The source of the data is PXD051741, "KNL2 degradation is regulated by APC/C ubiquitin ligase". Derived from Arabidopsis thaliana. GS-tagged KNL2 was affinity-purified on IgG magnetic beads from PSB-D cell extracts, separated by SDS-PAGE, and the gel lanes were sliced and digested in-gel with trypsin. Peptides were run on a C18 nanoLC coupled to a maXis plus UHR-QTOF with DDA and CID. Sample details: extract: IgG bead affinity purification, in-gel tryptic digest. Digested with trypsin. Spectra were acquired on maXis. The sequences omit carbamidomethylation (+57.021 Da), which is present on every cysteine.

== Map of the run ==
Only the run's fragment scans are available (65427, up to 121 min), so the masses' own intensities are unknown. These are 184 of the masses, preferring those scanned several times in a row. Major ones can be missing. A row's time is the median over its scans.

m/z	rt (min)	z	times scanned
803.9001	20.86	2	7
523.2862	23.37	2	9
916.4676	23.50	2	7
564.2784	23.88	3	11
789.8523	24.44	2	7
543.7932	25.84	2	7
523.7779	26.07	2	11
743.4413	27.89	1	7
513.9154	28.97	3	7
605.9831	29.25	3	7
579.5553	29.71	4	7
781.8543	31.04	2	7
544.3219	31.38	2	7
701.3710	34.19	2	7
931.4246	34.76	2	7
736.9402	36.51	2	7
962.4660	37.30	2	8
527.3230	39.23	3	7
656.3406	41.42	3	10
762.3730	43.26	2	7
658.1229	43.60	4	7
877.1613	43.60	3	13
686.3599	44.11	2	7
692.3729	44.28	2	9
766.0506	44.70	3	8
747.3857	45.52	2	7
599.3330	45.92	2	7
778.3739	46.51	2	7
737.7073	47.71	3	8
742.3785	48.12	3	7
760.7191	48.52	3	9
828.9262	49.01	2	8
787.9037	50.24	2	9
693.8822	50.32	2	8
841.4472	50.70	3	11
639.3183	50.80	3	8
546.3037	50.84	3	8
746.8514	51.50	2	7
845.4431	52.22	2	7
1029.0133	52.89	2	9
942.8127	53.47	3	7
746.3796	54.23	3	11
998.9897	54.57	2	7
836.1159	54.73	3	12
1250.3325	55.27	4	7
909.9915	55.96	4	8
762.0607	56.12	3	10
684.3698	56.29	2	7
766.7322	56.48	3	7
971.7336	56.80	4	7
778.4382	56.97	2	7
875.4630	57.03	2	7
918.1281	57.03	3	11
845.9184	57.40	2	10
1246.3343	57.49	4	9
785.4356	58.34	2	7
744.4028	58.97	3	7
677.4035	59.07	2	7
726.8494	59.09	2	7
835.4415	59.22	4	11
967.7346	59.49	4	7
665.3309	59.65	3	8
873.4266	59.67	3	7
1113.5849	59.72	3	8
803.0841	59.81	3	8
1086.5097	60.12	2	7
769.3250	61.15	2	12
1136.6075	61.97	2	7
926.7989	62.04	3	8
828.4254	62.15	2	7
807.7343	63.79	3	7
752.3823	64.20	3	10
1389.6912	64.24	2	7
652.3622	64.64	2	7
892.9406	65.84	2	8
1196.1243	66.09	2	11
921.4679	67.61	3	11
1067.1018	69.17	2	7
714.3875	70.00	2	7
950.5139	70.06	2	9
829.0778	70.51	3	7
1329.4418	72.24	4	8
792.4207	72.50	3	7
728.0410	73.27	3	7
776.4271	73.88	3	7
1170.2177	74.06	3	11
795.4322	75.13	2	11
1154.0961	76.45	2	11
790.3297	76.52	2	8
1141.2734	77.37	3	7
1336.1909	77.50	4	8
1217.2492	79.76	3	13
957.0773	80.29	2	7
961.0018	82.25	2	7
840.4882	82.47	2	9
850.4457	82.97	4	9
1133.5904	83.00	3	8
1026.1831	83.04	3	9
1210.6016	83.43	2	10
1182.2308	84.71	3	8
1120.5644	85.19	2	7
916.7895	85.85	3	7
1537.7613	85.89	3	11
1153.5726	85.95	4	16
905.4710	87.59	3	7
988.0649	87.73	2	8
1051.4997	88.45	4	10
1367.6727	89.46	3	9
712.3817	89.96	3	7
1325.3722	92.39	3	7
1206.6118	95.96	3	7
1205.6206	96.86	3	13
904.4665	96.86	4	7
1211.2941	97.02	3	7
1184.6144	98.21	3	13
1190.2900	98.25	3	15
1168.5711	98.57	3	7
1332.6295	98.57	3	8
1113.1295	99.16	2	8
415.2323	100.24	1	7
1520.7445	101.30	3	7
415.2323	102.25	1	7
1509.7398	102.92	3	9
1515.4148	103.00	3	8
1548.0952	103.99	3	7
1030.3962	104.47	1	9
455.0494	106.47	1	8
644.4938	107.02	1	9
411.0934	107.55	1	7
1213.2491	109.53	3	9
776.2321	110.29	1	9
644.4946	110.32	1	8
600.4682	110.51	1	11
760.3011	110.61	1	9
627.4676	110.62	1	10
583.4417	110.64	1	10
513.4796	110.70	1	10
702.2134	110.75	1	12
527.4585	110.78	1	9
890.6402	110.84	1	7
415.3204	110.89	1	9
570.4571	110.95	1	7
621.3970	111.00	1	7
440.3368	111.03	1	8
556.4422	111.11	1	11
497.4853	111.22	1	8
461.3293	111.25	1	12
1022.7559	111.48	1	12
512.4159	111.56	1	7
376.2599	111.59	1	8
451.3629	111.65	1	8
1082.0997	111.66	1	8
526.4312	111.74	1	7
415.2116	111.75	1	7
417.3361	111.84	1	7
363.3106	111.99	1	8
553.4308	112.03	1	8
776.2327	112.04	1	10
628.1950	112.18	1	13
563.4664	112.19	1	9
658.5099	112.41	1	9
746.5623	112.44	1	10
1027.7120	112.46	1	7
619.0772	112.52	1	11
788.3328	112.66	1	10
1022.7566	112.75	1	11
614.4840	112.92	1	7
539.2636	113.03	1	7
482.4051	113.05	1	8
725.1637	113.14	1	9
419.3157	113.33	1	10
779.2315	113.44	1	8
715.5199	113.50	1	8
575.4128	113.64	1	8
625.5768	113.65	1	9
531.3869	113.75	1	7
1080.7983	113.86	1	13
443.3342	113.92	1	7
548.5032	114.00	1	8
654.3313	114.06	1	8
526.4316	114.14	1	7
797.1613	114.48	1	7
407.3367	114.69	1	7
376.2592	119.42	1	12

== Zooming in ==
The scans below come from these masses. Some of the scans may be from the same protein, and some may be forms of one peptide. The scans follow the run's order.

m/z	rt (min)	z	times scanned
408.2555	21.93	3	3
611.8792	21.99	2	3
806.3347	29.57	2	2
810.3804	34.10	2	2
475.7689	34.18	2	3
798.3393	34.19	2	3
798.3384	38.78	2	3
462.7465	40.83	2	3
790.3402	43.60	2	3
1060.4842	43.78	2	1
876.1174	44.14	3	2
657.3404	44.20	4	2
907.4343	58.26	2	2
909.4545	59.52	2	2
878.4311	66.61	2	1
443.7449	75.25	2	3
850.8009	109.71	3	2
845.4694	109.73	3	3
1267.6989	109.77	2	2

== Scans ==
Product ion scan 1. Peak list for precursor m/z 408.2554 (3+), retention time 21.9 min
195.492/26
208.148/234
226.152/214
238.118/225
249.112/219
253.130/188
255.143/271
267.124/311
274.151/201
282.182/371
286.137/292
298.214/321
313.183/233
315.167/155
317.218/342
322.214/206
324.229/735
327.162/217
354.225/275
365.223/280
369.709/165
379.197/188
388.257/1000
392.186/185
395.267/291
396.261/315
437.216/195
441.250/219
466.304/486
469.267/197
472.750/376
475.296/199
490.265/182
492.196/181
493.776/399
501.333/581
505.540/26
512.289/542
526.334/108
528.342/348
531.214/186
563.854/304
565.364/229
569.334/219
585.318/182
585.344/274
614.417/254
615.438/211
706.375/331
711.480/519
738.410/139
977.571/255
Annotated peaks:
298.214  int. LIA
317.218  y3
324.229  int. PLI
327.162  b4
388.257  y4
395.267  int. PLIA
396.261  int. GKPL
466.304  int. PLIAA
501.333  y5
512.289  b6
614.417  y6
711.480  y7
977.571  b11
Best hit: PAGTGKPLIAAVK [99%]

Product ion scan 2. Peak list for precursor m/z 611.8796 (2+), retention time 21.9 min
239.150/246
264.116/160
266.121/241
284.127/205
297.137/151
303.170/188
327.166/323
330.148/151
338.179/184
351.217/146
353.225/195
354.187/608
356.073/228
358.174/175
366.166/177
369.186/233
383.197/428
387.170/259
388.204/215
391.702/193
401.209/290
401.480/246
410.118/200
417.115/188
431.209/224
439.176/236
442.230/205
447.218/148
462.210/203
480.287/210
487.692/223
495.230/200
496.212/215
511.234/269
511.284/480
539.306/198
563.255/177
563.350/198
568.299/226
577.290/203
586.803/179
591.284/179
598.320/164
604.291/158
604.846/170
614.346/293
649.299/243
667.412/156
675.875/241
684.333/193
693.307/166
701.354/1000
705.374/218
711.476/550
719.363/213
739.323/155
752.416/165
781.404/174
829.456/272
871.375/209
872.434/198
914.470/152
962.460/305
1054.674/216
Annotated peaks:
327.166  b4
480.287  b11-H2O^2
563.350  y12^2
711.476  y7
1054.674  y11
Best hit: PAGTGKPLIAAVK [60%]

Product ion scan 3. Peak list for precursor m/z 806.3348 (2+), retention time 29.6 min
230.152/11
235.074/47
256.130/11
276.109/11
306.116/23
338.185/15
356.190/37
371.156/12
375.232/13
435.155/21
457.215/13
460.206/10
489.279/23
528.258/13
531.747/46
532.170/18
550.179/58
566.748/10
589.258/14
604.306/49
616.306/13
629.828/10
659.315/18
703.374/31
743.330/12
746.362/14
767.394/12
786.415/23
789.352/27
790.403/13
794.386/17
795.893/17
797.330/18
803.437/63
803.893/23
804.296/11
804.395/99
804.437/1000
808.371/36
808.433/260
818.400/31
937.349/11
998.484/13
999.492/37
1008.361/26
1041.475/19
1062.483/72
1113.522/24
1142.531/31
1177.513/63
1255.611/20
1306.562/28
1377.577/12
Annotated peaks:
235.074  b2
306.116  b3
371.156  b4-CH4SO
375.232  y3
435.155  b4
489.279  y4
531.747  y9^2
532.170  b5-H2O
550.179  b5
589.258  y10^2
604.306  y5
703.374  y6
797.330  parent-H2O^2
818.400  y7
998.484  y9-CH4SO
1008.361  b9
1062.483  y9
1113.522  y10-CH4SO
1177.513  y10
1306.562  y11
1377.577  y12
Best hit: M[Oxidation]SAEDPM[Oxidation]DVDNSLR [99%]

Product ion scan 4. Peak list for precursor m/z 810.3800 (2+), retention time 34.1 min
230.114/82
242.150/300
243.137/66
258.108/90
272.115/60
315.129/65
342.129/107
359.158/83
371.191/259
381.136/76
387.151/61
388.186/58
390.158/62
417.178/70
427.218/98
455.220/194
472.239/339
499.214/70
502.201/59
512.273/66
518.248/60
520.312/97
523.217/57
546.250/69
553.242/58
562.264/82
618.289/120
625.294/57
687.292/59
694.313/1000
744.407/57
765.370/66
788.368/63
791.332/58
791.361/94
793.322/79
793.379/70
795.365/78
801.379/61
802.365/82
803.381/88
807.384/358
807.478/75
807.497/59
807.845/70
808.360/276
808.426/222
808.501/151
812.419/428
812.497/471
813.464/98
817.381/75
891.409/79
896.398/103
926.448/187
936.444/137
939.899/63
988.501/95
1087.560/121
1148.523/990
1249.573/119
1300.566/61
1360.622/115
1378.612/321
Annotated peaks:
230.114  int. QE-CO
242.150  b2
258.108  int. QE
342.129  int. PDE
359.158  int. QET
371.191  b3
455.220  b4-NH3
472.239  b4
625.294  y12^2
694.313  y7
795.365  b7-H2O
801.379  parent-H2O^2
926.448  b8
936.444  y9
1148.523  y11
1249.573  y12
1360.622  y13-H2O
1378.612  y13
Best hit: LQETPDEIPEGGTPH [90%]

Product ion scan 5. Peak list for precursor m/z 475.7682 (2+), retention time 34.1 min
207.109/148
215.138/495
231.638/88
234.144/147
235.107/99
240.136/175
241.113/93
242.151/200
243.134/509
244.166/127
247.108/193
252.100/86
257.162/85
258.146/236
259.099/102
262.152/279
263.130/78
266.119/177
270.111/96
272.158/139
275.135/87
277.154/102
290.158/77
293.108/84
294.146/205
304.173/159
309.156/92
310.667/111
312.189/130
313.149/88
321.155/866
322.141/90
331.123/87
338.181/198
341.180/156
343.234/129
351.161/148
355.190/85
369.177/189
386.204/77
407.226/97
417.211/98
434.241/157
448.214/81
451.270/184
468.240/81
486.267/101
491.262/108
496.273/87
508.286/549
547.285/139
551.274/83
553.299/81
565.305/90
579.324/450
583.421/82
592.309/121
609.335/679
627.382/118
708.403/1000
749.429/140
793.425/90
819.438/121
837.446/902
Annotated peaks:
215.138  a2
240.136  int. VTG-H2O
243.134  b2
258.146  int. VTG
272.158  int. TGI
277.154  int. IY
321.155  y2-NH3
338.181  y2
434.241  y3-NH3
451.270  y3
491.262  y4-NH3
508.286  y4
592.309  y5-NH3
609.335  y5
708.403  y6
819.438  y7-H2O
837.446  y7
Best hit: IEVTGIYR [99%]

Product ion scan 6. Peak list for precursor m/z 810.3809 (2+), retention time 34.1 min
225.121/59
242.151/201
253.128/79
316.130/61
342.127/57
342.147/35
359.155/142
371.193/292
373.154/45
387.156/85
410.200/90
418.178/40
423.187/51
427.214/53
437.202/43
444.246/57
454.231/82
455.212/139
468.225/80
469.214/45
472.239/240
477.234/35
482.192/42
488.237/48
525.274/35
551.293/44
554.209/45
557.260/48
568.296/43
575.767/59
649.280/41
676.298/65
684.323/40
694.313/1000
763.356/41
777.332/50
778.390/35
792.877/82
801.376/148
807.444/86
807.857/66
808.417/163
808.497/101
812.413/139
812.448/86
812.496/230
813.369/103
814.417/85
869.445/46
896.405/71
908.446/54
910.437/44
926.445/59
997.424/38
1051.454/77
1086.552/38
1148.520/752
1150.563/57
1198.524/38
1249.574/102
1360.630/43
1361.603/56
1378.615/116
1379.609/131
Same precursor as scan 4 and at about the same time. Recurring here: scan 4's b2, b3, b4, b8, y7, y11, y12 and y13.
Annotated peaks:
225.121  b2-NH3
242.151  b2
253.128  y2
359.155  int. QET
371.193  b3
444.246  a4
454.231  b4-H2O
455.212  b4-NH3
468.225  y5
472.239  b4
551.293  b5-H2O
676.298  y7-H2O
684.323  b6
694.313  y7
801.376  parent-H2O^2
813.369  b7
908.446  b8-H2O
926.445  b8
1051.454  y10
1148.520  y11
1249.574  y12
1378.615  y13
1379.609  y13 13C
Best hit: LQETPDEIPEGGTPH [99%]

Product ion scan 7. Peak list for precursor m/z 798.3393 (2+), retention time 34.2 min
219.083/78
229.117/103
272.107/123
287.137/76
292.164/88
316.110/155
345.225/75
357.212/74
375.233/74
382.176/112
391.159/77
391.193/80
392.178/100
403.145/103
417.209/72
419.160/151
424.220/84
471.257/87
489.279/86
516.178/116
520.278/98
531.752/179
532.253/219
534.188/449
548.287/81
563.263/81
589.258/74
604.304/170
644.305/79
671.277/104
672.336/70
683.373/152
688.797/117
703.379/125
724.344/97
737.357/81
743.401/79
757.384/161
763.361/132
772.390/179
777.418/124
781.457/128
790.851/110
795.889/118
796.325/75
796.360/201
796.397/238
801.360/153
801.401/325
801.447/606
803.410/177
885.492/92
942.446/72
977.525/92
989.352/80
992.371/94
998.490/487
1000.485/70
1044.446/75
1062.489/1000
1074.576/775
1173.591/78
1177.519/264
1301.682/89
Against scan 3, the neutral mass is about 15.99 Da lighter. Shared peaks include that scan's y3, y4, y5, y6, y9, y9^2, y10 and y10^2. Moved by the same mass: that scan's b2 to 219.083, b4 to 419.160, b5 to 534.188, b9 to 992.371.
Annotated peaks:
219.083  b2
272.107  b3-H2O
375.233  y3
403.145  int. SAED
419.160  b4
489.279  y4
516.178  b5-H2O
531.752  y9^2
532.253  y9^2 13C
534.188  b5
589.258  y10^2
604.304  y5
703.379  y6
992.371  b9
998.490  y9-CH4SO
1062.489  y9
1177.519  y10
Best hit: MSAEDPM[Oxidation]DVDNSLR [99%]

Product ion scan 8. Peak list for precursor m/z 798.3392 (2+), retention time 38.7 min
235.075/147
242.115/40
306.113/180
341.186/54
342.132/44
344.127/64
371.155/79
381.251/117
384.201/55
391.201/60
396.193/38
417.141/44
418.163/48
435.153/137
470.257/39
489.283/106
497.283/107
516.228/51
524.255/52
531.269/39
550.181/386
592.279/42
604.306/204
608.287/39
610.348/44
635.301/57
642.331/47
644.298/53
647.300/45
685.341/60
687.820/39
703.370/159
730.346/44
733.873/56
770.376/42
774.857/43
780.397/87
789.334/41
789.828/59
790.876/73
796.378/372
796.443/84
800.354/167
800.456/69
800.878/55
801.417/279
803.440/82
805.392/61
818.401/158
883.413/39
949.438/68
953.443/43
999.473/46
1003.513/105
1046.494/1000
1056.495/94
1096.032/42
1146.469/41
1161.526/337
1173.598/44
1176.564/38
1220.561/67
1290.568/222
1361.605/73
Same precursor as scan 7, but 5 min later. A modification may sit on another residue here, which would move the fragments between the two sites. The peaks in common include scan 7's y4, y5 and y6.
Annotated peaks:
235.075  b2
242.115  b3-CH4SO
306.113  b3
342.132  int. EDP
344.127  int. DPM
371.155  b4-CH4SO
417.141  b4-H2O
435.153  b4
489.283  y4
550.181  b5
604.306  y5
703.370  y6
789.334  parent-H2O^2
789.828  parent-NH3^2
818.401  y7
949.438  y8
1046.494  y9
1161.526  y10
1290.568  y11
1361.605  y12
Best hit: M[Oxidation]SAEDPMDVDNSLR [99%]

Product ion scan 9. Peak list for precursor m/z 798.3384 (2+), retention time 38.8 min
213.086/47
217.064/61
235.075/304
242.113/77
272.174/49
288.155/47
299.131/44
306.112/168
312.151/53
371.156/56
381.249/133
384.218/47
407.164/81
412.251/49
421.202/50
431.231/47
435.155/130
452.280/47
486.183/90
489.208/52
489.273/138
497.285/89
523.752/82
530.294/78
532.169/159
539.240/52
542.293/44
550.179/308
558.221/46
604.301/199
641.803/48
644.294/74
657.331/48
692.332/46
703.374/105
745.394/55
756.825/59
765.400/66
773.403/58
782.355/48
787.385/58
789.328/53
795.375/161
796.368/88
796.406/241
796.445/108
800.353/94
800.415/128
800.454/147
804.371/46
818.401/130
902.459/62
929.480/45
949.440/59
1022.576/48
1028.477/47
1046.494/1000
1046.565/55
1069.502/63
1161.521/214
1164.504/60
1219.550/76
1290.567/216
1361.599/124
Same precursor as scan 8 and at about the same time. The peaks in common include that scan's y5, y6, y7, y8, y9, y10, y11 and y12.
Annotated peaks:
213.086  int. DP
217.064  b2-H2O
235.075  b2
242.113  b3-CH4SO
306.112  b3
371.156  b4-CH4SO
435.155  b4
486.183  b5-CH4SO
523.752  y9^2
532.169  b5-H2O
550.179  b5
558.221  int. PMDVD
604.301  y5
703.374  y6
789.328  parent-H2O^2
818.401  y7
949.440  y8
1028.477  y9-H2O
1046.494  y9
1161.521  y10
1290.567  y11
1361.599  y12
Best hit: M[Oxidation]SAEDPMDVDNSLR [99%]

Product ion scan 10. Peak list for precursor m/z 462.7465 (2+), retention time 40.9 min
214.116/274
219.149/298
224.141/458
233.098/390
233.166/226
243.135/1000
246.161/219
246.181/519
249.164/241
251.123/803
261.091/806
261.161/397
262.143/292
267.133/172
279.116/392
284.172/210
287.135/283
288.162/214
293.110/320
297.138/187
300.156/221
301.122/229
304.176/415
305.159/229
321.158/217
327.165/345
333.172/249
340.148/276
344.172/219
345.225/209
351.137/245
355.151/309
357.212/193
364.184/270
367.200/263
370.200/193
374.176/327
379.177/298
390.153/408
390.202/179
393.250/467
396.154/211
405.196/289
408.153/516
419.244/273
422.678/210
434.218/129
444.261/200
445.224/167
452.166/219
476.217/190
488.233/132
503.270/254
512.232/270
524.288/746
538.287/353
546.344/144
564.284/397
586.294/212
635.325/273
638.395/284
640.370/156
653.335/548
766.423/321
Annotated peaks:
246.181  y2
327.165  y5^2
393.250  y3
524.288  y4
635.325  y5-H2O
653.335  y5
766.423  y6
Best hit: SAIEMFVK [90%]

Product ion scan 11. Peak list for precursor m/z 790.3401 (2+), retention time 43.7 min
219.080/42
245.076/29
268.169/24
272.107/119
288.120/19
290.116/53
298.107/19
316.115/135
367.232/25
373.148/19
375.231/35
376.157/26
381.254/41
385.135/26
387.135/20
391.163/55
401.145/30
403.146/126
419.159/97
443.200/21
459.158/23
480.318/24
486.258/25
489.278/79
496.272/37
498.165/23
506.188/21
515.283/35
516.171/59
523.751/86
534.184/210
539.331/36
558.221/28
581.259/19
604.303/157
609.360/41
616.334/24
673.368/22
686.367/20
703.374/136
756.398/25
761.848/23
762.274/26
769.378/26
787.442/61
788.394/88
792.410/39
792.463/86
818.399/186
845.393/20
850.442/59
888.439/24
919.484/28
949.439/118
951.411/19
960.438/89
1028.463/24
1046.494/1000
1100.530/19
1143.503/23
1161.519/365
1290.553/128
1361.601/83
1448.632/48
Compared with scan 9, this peptide measures about 16.00 Da lighter. The peaks in common include scan 9's y6, y7, y8, y9, y9^2, y10, y11 and y12. Shifted by that mass: that scan's b2 to 219.080, b3 to 290.116, b4 to 419.159, b5 to 534.184.
Annotated peaks:
219.080  b2
245.076  int. ED
272.107  b3-H2O
288.120  int. SAE
290.116  b3
316.115  int. AED
375.231  y3
391.163  a4
401.145  b4-H2O
403.146  int. SAED
419.159  b4
489.278  y4
506.188  a5
516.171  b5-H2O
523.751  y9^2
534.184  b5
558.221  int. PMDVD
581.259  y10^2
604.303  y5
703.374  y6
762.274  b7
818.399  y7
949.439  y8
1046.494  y9
1143.503  y10-H2O
1161.519  y10
1290.553  y11
1361.601  y12
1448.632  y13
Best hit: MSAEDPMDVDNSLR [99%]

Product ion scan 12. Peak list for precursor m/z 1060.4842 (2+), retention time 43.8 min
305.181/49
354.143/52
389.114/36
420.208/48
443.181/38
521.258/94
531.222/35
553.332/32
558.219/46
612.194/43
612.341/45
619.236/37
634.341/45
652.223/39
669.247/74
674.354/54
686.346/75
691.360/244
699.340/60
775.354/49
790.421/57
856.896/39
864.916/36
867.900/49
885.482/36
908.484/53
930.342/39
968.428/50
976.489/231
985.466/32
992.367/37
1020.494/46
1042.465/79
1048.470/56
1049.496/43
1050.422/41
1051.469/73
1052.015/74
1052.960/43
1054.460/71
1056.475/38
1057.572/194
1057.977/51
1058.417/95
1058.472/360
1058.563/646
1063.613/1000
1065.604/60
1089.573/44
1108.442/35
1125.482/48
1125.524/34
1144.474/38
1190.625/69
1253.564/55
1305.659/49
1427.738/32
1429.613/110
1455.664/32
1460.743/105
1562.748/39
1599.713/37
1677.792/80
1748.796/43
Annotated peaks:
305.181  y3
354.143  b3-H2O
420.208  y4
443.181  b4
521.258  y5
558.219  b5
634.341  y6
669.247  b6-H2O
691.360  y7
790.421  y8
930.342  b8
976.489  y10
1051.469  parent-H2O^2
1089.573  y11
1144.474  b10
1190.625  y12
1305.659  y13
1429.613  b13
1562.748  y15
1599.713  b15
1677.792  y16
1748.796  y17
Best hit: ENQADEQDTLGEVGLTDTGK [99%]

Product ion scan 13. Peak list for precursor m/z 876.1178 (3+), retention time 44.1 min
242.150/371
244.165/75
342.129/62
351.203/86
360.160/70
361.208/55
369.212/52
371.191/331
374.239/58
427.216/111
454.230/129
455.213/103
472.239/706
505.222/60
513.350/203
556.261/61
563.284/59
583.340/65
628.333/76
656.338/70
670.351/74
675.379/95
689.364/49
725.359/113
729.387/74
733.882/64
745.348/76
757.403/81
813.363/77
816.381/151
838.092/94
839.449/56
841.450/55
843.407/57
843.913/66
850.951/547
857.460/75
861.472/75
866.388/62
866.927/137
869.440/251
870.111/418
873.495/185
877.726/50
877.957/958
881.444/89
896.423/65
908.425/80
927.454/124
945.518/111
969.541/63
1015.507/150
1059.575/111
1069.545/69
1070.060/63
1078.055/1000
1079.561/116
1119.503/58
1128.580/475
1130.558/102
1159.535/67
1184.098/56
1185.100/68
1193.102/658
Compared with scan 6, the neutral mass is about 1006.58 Da heavier. The peaks in common include scan 6's b2, b3, b4 and b7.
Annotated peaks:
242.150  b2
342.129  int. PDE
371.191  b3
454.230  b4-H2O
455.213  b4-NH3
472.239  b4
729.387  y14-NH3^2
813.363  b7
850.951  y16^2
870.111  parent-H2O^3
1069.545  y20-NH3^2
1078.055  y20^2
1128.580  y21^2
1184.098  y22-H2O^2
1193.102  y22^2
Best hit: LQETPDEIPEGGTPHTVSLLLHDK [60%]

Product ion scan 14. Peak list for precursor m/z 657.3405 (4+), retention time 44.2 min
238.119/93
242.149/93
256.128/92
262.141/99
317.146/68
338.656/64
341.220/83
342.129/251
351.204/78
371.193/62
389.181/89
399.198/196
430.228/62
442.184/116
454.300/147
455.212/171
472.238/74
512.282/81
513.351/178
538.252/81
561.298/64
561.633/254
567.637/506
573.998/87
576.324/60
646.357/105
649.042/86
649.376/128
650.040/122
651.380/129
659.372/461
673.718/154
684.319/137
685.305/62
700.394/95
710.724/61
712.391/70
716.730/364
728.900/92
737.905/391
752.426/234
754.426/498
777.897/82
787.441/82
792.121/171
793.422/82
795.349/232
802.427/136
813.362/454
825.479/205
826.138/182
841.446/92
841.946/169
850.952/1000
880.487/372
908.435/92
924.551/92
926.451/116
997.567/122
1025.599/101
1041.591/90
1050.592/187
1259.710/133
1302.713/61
Relative to scan 6, this peptide measures about 1006.59 Da heavier. Recurring here: that scan's b2, b3, b4, b6, b7 and b8. Shifted by that mass: scan 6's y2 to 1259.710 (y11 here).
Annotated peaks:
238.119  int. GTP-H2O
242.149  b2
256.128  int. GTP
262.141  y2
342.129  int. PDE
371.193  b3
399.198  y3
455.212  b4-NH3
472.238  b4
512.282  y4
567.637  y16^3
684.319  b6
700.394  y13-H2O^2
728.900  y14-H2O^2
737.905  y14^2
793.422  y15-H2O^2
795.349  b7-H2O
802.427  y15^2
813.362  b7
825.479  y7
841.946  y16-H2O^2
850.952  y16^2
908.435  b8-H2O
924.551  y8
926.451  b8
1025.599  y9
1259.710  y11
Best hit: LQETPDEIPEGGTPHTVSLLLHDK [99%]

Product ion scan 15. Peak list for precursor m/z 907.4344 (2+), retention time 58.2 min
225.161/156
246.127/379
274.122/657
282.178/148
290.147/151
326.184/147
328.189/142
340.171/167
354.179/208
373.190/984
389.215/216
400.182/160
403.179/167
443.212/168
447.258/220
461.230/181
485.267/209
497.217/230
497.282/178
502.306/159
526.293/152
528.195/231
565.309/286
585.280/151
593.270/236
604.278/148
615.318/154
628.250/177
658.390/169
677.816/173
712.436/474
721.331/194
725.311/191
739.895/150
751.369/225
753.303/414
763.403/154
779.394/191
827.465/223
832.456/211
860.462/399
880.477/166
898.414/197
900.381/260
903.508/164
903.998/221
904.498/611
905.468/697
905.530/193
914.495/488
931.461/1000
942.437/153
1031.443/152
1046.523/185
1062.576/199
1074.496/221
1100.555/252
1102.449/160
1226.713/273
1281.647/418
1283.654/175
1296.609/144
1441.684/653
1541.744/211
Annotated peaks:
246.127  a2
274.122  b2
290.147  y2
328.189  int. IVD
373.190  b3
389.215  y3
485.267  y4-NH3
502.306  y4
528.195  int. CGYF
712.436  y6
725.311  a6
753.303  b6
827.465  y7
900.381  b7
914.495  y8
1102.449  b9
1281.647  y11
1441.684  y12
Best hit: CLVCGYFSDPIIVDR [99%]

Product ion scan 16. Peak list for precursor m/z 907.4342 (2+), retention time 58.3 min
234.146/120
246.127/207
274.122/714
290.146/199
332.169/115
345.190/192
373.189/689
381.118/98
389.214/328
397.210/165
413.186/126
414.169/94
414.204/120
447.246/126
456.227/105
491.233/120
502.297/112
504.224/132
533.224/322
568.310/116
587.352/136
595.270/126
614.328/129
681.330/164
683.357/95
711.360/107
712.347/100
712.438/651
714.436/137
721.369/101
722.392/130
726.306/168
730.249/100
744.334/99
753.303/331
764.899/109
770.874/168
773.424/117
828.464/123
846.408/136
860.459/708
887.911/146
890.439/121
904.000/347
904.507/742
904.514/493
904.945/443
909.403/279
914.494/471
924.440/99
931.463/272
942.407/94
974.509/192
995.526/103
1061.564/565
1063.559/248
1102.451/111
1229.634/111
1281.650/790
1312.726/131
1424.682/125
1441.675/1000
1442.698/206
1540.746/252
Same precursor as scan 15 and at about the same time. Recurring here: that scan's b6, y2, y3, y4, y6, y8, y11 and y12.
Annotated peaks:
246.127  a2
274.122  b2
290.146  y2
373.189  b3
389.214  y3
502.297  y4
533.224  b4
712.438  y6
753.303  b6
770.874  y13^2
914.494  y8
1061.564  y9
1281.650  y11
1441.675  y12
1540.746  y13
Best hit: CLVCGYFSDPIIVDR [99%]

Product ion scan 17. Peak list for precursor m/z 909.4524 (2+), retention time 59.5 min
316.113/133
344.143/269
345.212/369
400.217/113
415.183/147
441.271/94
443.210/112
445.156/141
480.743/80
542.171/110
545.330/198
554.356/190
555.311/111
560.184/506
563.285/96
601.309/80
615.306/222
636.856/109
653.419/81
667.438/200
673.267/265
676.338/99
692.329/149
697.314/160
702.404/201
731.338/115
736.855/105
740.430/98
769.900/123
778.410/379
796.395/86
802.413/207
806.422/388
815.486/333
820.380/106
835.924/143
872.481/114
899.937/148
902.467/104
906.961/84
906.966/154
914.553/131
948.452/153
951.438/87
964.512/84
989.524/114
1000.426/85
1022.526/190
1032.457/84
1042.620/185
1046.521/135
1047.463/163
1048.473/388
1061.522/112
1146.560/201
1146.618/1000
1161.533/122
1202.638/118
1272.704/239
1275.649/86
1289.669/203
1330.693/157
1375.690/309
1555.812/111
Annotated peaks:
344.143  b3
443.210  b4
545.330  y5
740.430  y7-H2O
872.481  y8
1375.690  y12
Best hit: DDLVTLCENNVGLLDK [90%]

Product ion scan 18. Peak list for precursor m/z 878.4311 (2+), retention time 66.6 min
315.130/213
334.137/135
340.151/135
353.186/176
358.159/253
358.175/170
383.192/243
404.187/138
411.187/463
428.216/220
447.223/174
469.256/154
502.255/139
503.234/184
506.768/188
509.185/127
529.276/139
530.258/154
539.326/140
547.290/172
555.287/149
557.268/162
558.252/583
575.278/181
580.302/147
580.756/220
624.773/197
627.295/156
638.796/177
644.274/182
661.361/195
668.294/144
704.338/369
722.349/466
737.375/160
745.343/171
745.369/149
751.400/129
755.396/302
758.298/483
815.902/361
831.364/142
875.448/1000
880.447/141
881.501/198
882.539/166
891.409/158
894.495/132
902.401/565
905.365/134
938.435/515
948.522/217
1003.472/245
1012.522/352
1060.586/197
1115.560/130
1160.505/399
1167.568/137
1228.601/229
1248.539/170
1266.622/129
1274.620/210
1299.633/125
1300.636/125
Annotated peaks:
340.151  b3-H2O
358.159  b3
668.294  y5
737.375  b7-H2O
755.396  b7
831.364  y6
902.401  y7
1228.601  y10
1299.633  y11
1300.636  y11 13C
Best hit: EDLVANLVAYYNSER [90%]

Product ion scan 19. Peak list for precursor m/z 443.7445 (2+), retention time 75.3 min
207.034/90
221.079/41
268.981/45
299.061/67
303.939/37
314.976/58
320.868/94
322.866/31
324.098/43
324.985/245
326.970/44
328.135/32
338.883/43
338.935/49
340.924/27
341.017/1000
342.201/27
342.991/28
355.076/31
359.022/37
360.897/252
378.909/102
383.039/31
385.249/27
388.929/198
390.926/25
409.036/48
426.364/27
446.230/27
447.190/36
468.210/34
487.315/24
Annotated peaks:
342.201  b3
385.249  y3
Best hit: IIDCLPR [80%]

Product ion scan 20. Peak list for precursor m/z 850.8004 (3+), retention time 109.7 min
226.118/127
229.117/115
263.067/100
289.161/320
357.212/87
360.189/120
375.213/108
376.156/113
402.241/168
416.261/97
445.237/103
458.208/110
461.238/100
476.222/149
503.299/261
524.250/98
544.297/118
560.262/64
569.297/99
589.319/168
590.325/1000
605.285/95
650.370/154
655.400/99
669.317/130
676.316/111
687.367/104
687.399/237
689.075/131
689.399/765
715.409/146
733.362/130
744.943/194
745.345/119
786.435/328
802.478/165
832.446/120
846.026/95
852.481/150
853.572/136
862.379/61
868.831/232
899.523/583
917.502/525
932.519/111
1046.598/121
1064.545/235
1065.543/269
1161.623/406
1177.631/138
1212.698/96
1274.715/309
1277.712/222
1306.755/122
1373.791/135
Annotated peaks:
229.117  int. EV
289.161  y2
376.156  int. LM[Oxidation]D
402.241  y3
503.299  y4
524.250  y9-NH3^2
589.319  y10^2
590.325  y5
689.399  y6
715.409  b6
786.435  b7
802.478  y7
899.523  b8
917.502  y8
1046.598  b9
1064.545  y9
1065.543  y9 13C
1161.623  b10
1177.631  y10
1212.698  y11-CH4SO
1274.715  b11
1373.791  b12
Best hit: YPLEVLAIFDIVLM[Oxidation]DIVSTINR [99%]

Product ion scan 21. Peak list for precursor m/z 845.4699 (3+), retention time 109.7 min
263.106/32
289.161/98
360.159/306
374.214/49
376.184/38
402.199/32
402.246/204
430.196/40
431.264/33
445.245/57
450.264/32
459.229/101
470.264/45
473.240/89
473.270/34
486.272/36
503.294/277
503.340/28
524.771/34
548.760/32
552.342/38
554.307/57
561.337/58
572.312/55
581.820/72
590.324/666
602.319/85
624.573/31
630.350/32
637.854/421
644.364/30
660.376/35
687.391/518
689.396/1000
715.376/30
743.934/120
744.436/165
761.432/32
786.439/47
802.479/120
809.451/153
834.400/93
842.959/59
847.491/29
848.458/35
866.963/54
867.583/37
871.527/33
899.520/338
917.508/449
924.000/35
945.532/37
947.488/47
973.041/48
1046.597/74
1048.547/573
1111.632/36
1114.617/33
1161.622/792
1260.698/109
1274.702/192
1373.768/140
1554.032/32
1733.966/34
Against scan 20, the neutral mass is about 15.99 Da lighter. The peaks in common include that scan's b12, y2, y3, y4, y5, y6, y7 and y8. Moved by the same mass: scan 20's y9 to 1048.547.
Annotated peaks:
289.161  y2
360.159  int. LMD
374.214  b3
376.184  int. IFD
402.246  y3
459.229  int. VLMD
473.240  int. LMDI
486.272  y4-NH3
503.294  y4
524.771  y9^2
552.342  int. PLEVL
572.312  y5-H2O
590.324  y5
602.319  b5
687.391  y12^2
689.396  y6
786.439  b7
802.479  y7
809.451  y14-H2O^2
871.527  a8
899.520  b8
917.508  y8
1046.597  b9
1048.547  y9
1161.622  b10
1260.698  y11
1274.702  b11
1373.768  b12
Best hit: YPLEVLAIFDIVLMDIVSTINR [99%]

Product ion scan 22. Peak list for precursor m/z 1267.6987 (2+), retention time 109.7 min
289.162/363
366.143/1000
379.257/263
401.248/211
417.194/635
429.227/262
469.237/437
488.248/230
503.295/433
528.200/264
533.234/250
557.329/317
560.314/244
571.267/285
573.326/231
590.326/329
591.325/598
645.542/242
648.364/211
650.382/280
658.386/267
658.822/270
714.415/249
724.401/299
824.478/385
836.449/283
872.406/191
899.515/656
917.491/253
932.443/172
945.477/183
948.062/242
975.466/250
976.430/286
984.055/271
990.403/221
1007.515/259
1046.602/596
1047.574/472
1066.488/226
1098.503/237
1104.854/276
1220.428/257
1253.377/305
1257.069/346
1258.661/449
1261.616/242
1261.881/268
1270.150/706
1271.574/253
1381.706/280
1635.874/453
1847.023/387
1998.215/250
Same neutral mass as scan 21, in a different charge state and at about the same time. Recurring here: scan 21's b8, b9, y2, y4, y5 and y8.
Annotated peaks:
289.162  y2
503.295  y4
590.326  y5
899.515  b8
917.491  y8
1046.602  b9
1635.874  y14
Best hit: YPLEVLAIFDIVLMDIVSTINR [90%]

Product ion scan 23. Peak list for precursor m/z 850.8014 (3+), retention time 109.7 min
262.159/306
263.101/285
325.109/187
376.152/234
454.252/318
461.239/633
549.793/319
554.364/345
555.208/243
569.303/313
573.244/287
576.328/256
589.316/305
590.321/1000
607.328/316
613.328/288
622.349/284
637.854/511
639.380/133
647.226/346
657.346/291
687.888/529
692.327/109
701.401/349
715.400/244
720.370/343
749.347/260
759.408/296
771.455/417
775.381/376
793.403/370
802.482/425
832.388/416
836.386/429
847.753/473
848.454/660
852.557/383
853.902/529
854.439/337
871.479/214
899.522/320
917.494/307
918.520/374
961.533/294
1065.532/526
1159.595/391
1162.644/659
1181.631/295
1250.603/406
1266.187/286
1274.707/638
Same precursor as scan 20 and at about the same time. Shared peaks include scan 20's b6, b8, b11, y5, y7, y8 and y10^2.
Annotated peaks:
589.316  y10^2
590.321  y5
715.400  b6
802.482  y7
899.522  b8
917.494  y8
1159.595  y10-H2O
1274.707  b11
Best hit: YPLEVLAIFDIVLM[Oxidation]DIVSTINR [90%]

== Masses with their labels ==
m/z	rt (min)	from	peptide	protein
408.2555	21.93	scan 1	PAGTGKPLIAAVK	EIF5B1
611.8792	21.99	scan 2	PAGTGKPLIAAVK (uncertain)	EIF5B1, if the peptide is right
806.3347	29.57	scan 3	M[Oxidation]SAEDPM[Oxidation]DVDNSLR	MCM4
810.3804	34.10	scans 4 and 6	LQETPDEIPEGGTPH	MCM4
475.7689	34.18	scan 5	IEVTGIYR	MCM4
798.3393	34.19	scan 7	MSAEDPM[Oxidation]DVDNSLR	MCM4
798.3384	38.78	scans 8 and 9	M[Oxidation]SAEDPMDVDNSLR	MCM4
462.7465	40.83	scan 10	SAIEMFVK	MCM4
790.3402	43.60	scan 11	MSAEDPMDVDNSLR	MCM4
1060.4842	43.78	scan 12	ENQADEQDTLGEVGLTDTGK	EIF5B1
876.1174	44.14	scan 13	LQETPDEIPEGGTPHTVSLLLHDK (uncertain)	MCM4, if the peptide is right
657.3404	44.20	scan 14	LQETPDEIPEGGTPHTVSLLLHDK	MCM4
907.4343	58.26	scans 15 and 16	CLVCGYFSDPIIVDR	MCM4
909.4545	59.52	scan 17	DDLVTLCENNVGLLDK	TPLATE
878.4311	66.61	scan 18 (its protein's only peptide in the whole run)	EDLVANLVAYYNSER	ECAP (rests on one peptide)
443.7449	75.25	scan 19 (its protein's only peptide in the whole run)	IIDCLPR (uncertain)	RH48 (or a close relative), if the peptide is right (rests on one peptide)
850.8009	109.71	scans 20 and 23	YPLEVLAIFDIVLM[Oxidation]DIVSTINR	MCM4
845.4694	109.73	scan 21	YPLEVLAIFDIVLMDIVSTINR	MCM4
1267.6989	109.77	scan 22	YPLEVLAIFDIVLMDIVSTINR	MCM4

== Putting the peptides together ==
- Scans 1 and 12: 2 peptides of Eukaryotic translation initiation factor 5B (EIF5B1, F4I420). These scans cover residues 548-567 and 652-664 of its 1294 residues. Scan 2 may belong here too.
- Scans 3, 4, 5, 6, 7, 8, 9, 10, 11, 14, 15, 16, 20, 21, 22 and 23: 7 peptides of DNA replication licensing factor MCM4 (MCM4, Q0WVF5). These scans cover residues 135-142, 196-217, 271-285, 322-345, 356-363 and 397-410 of its 847 residues. Scan 13 may belong here too.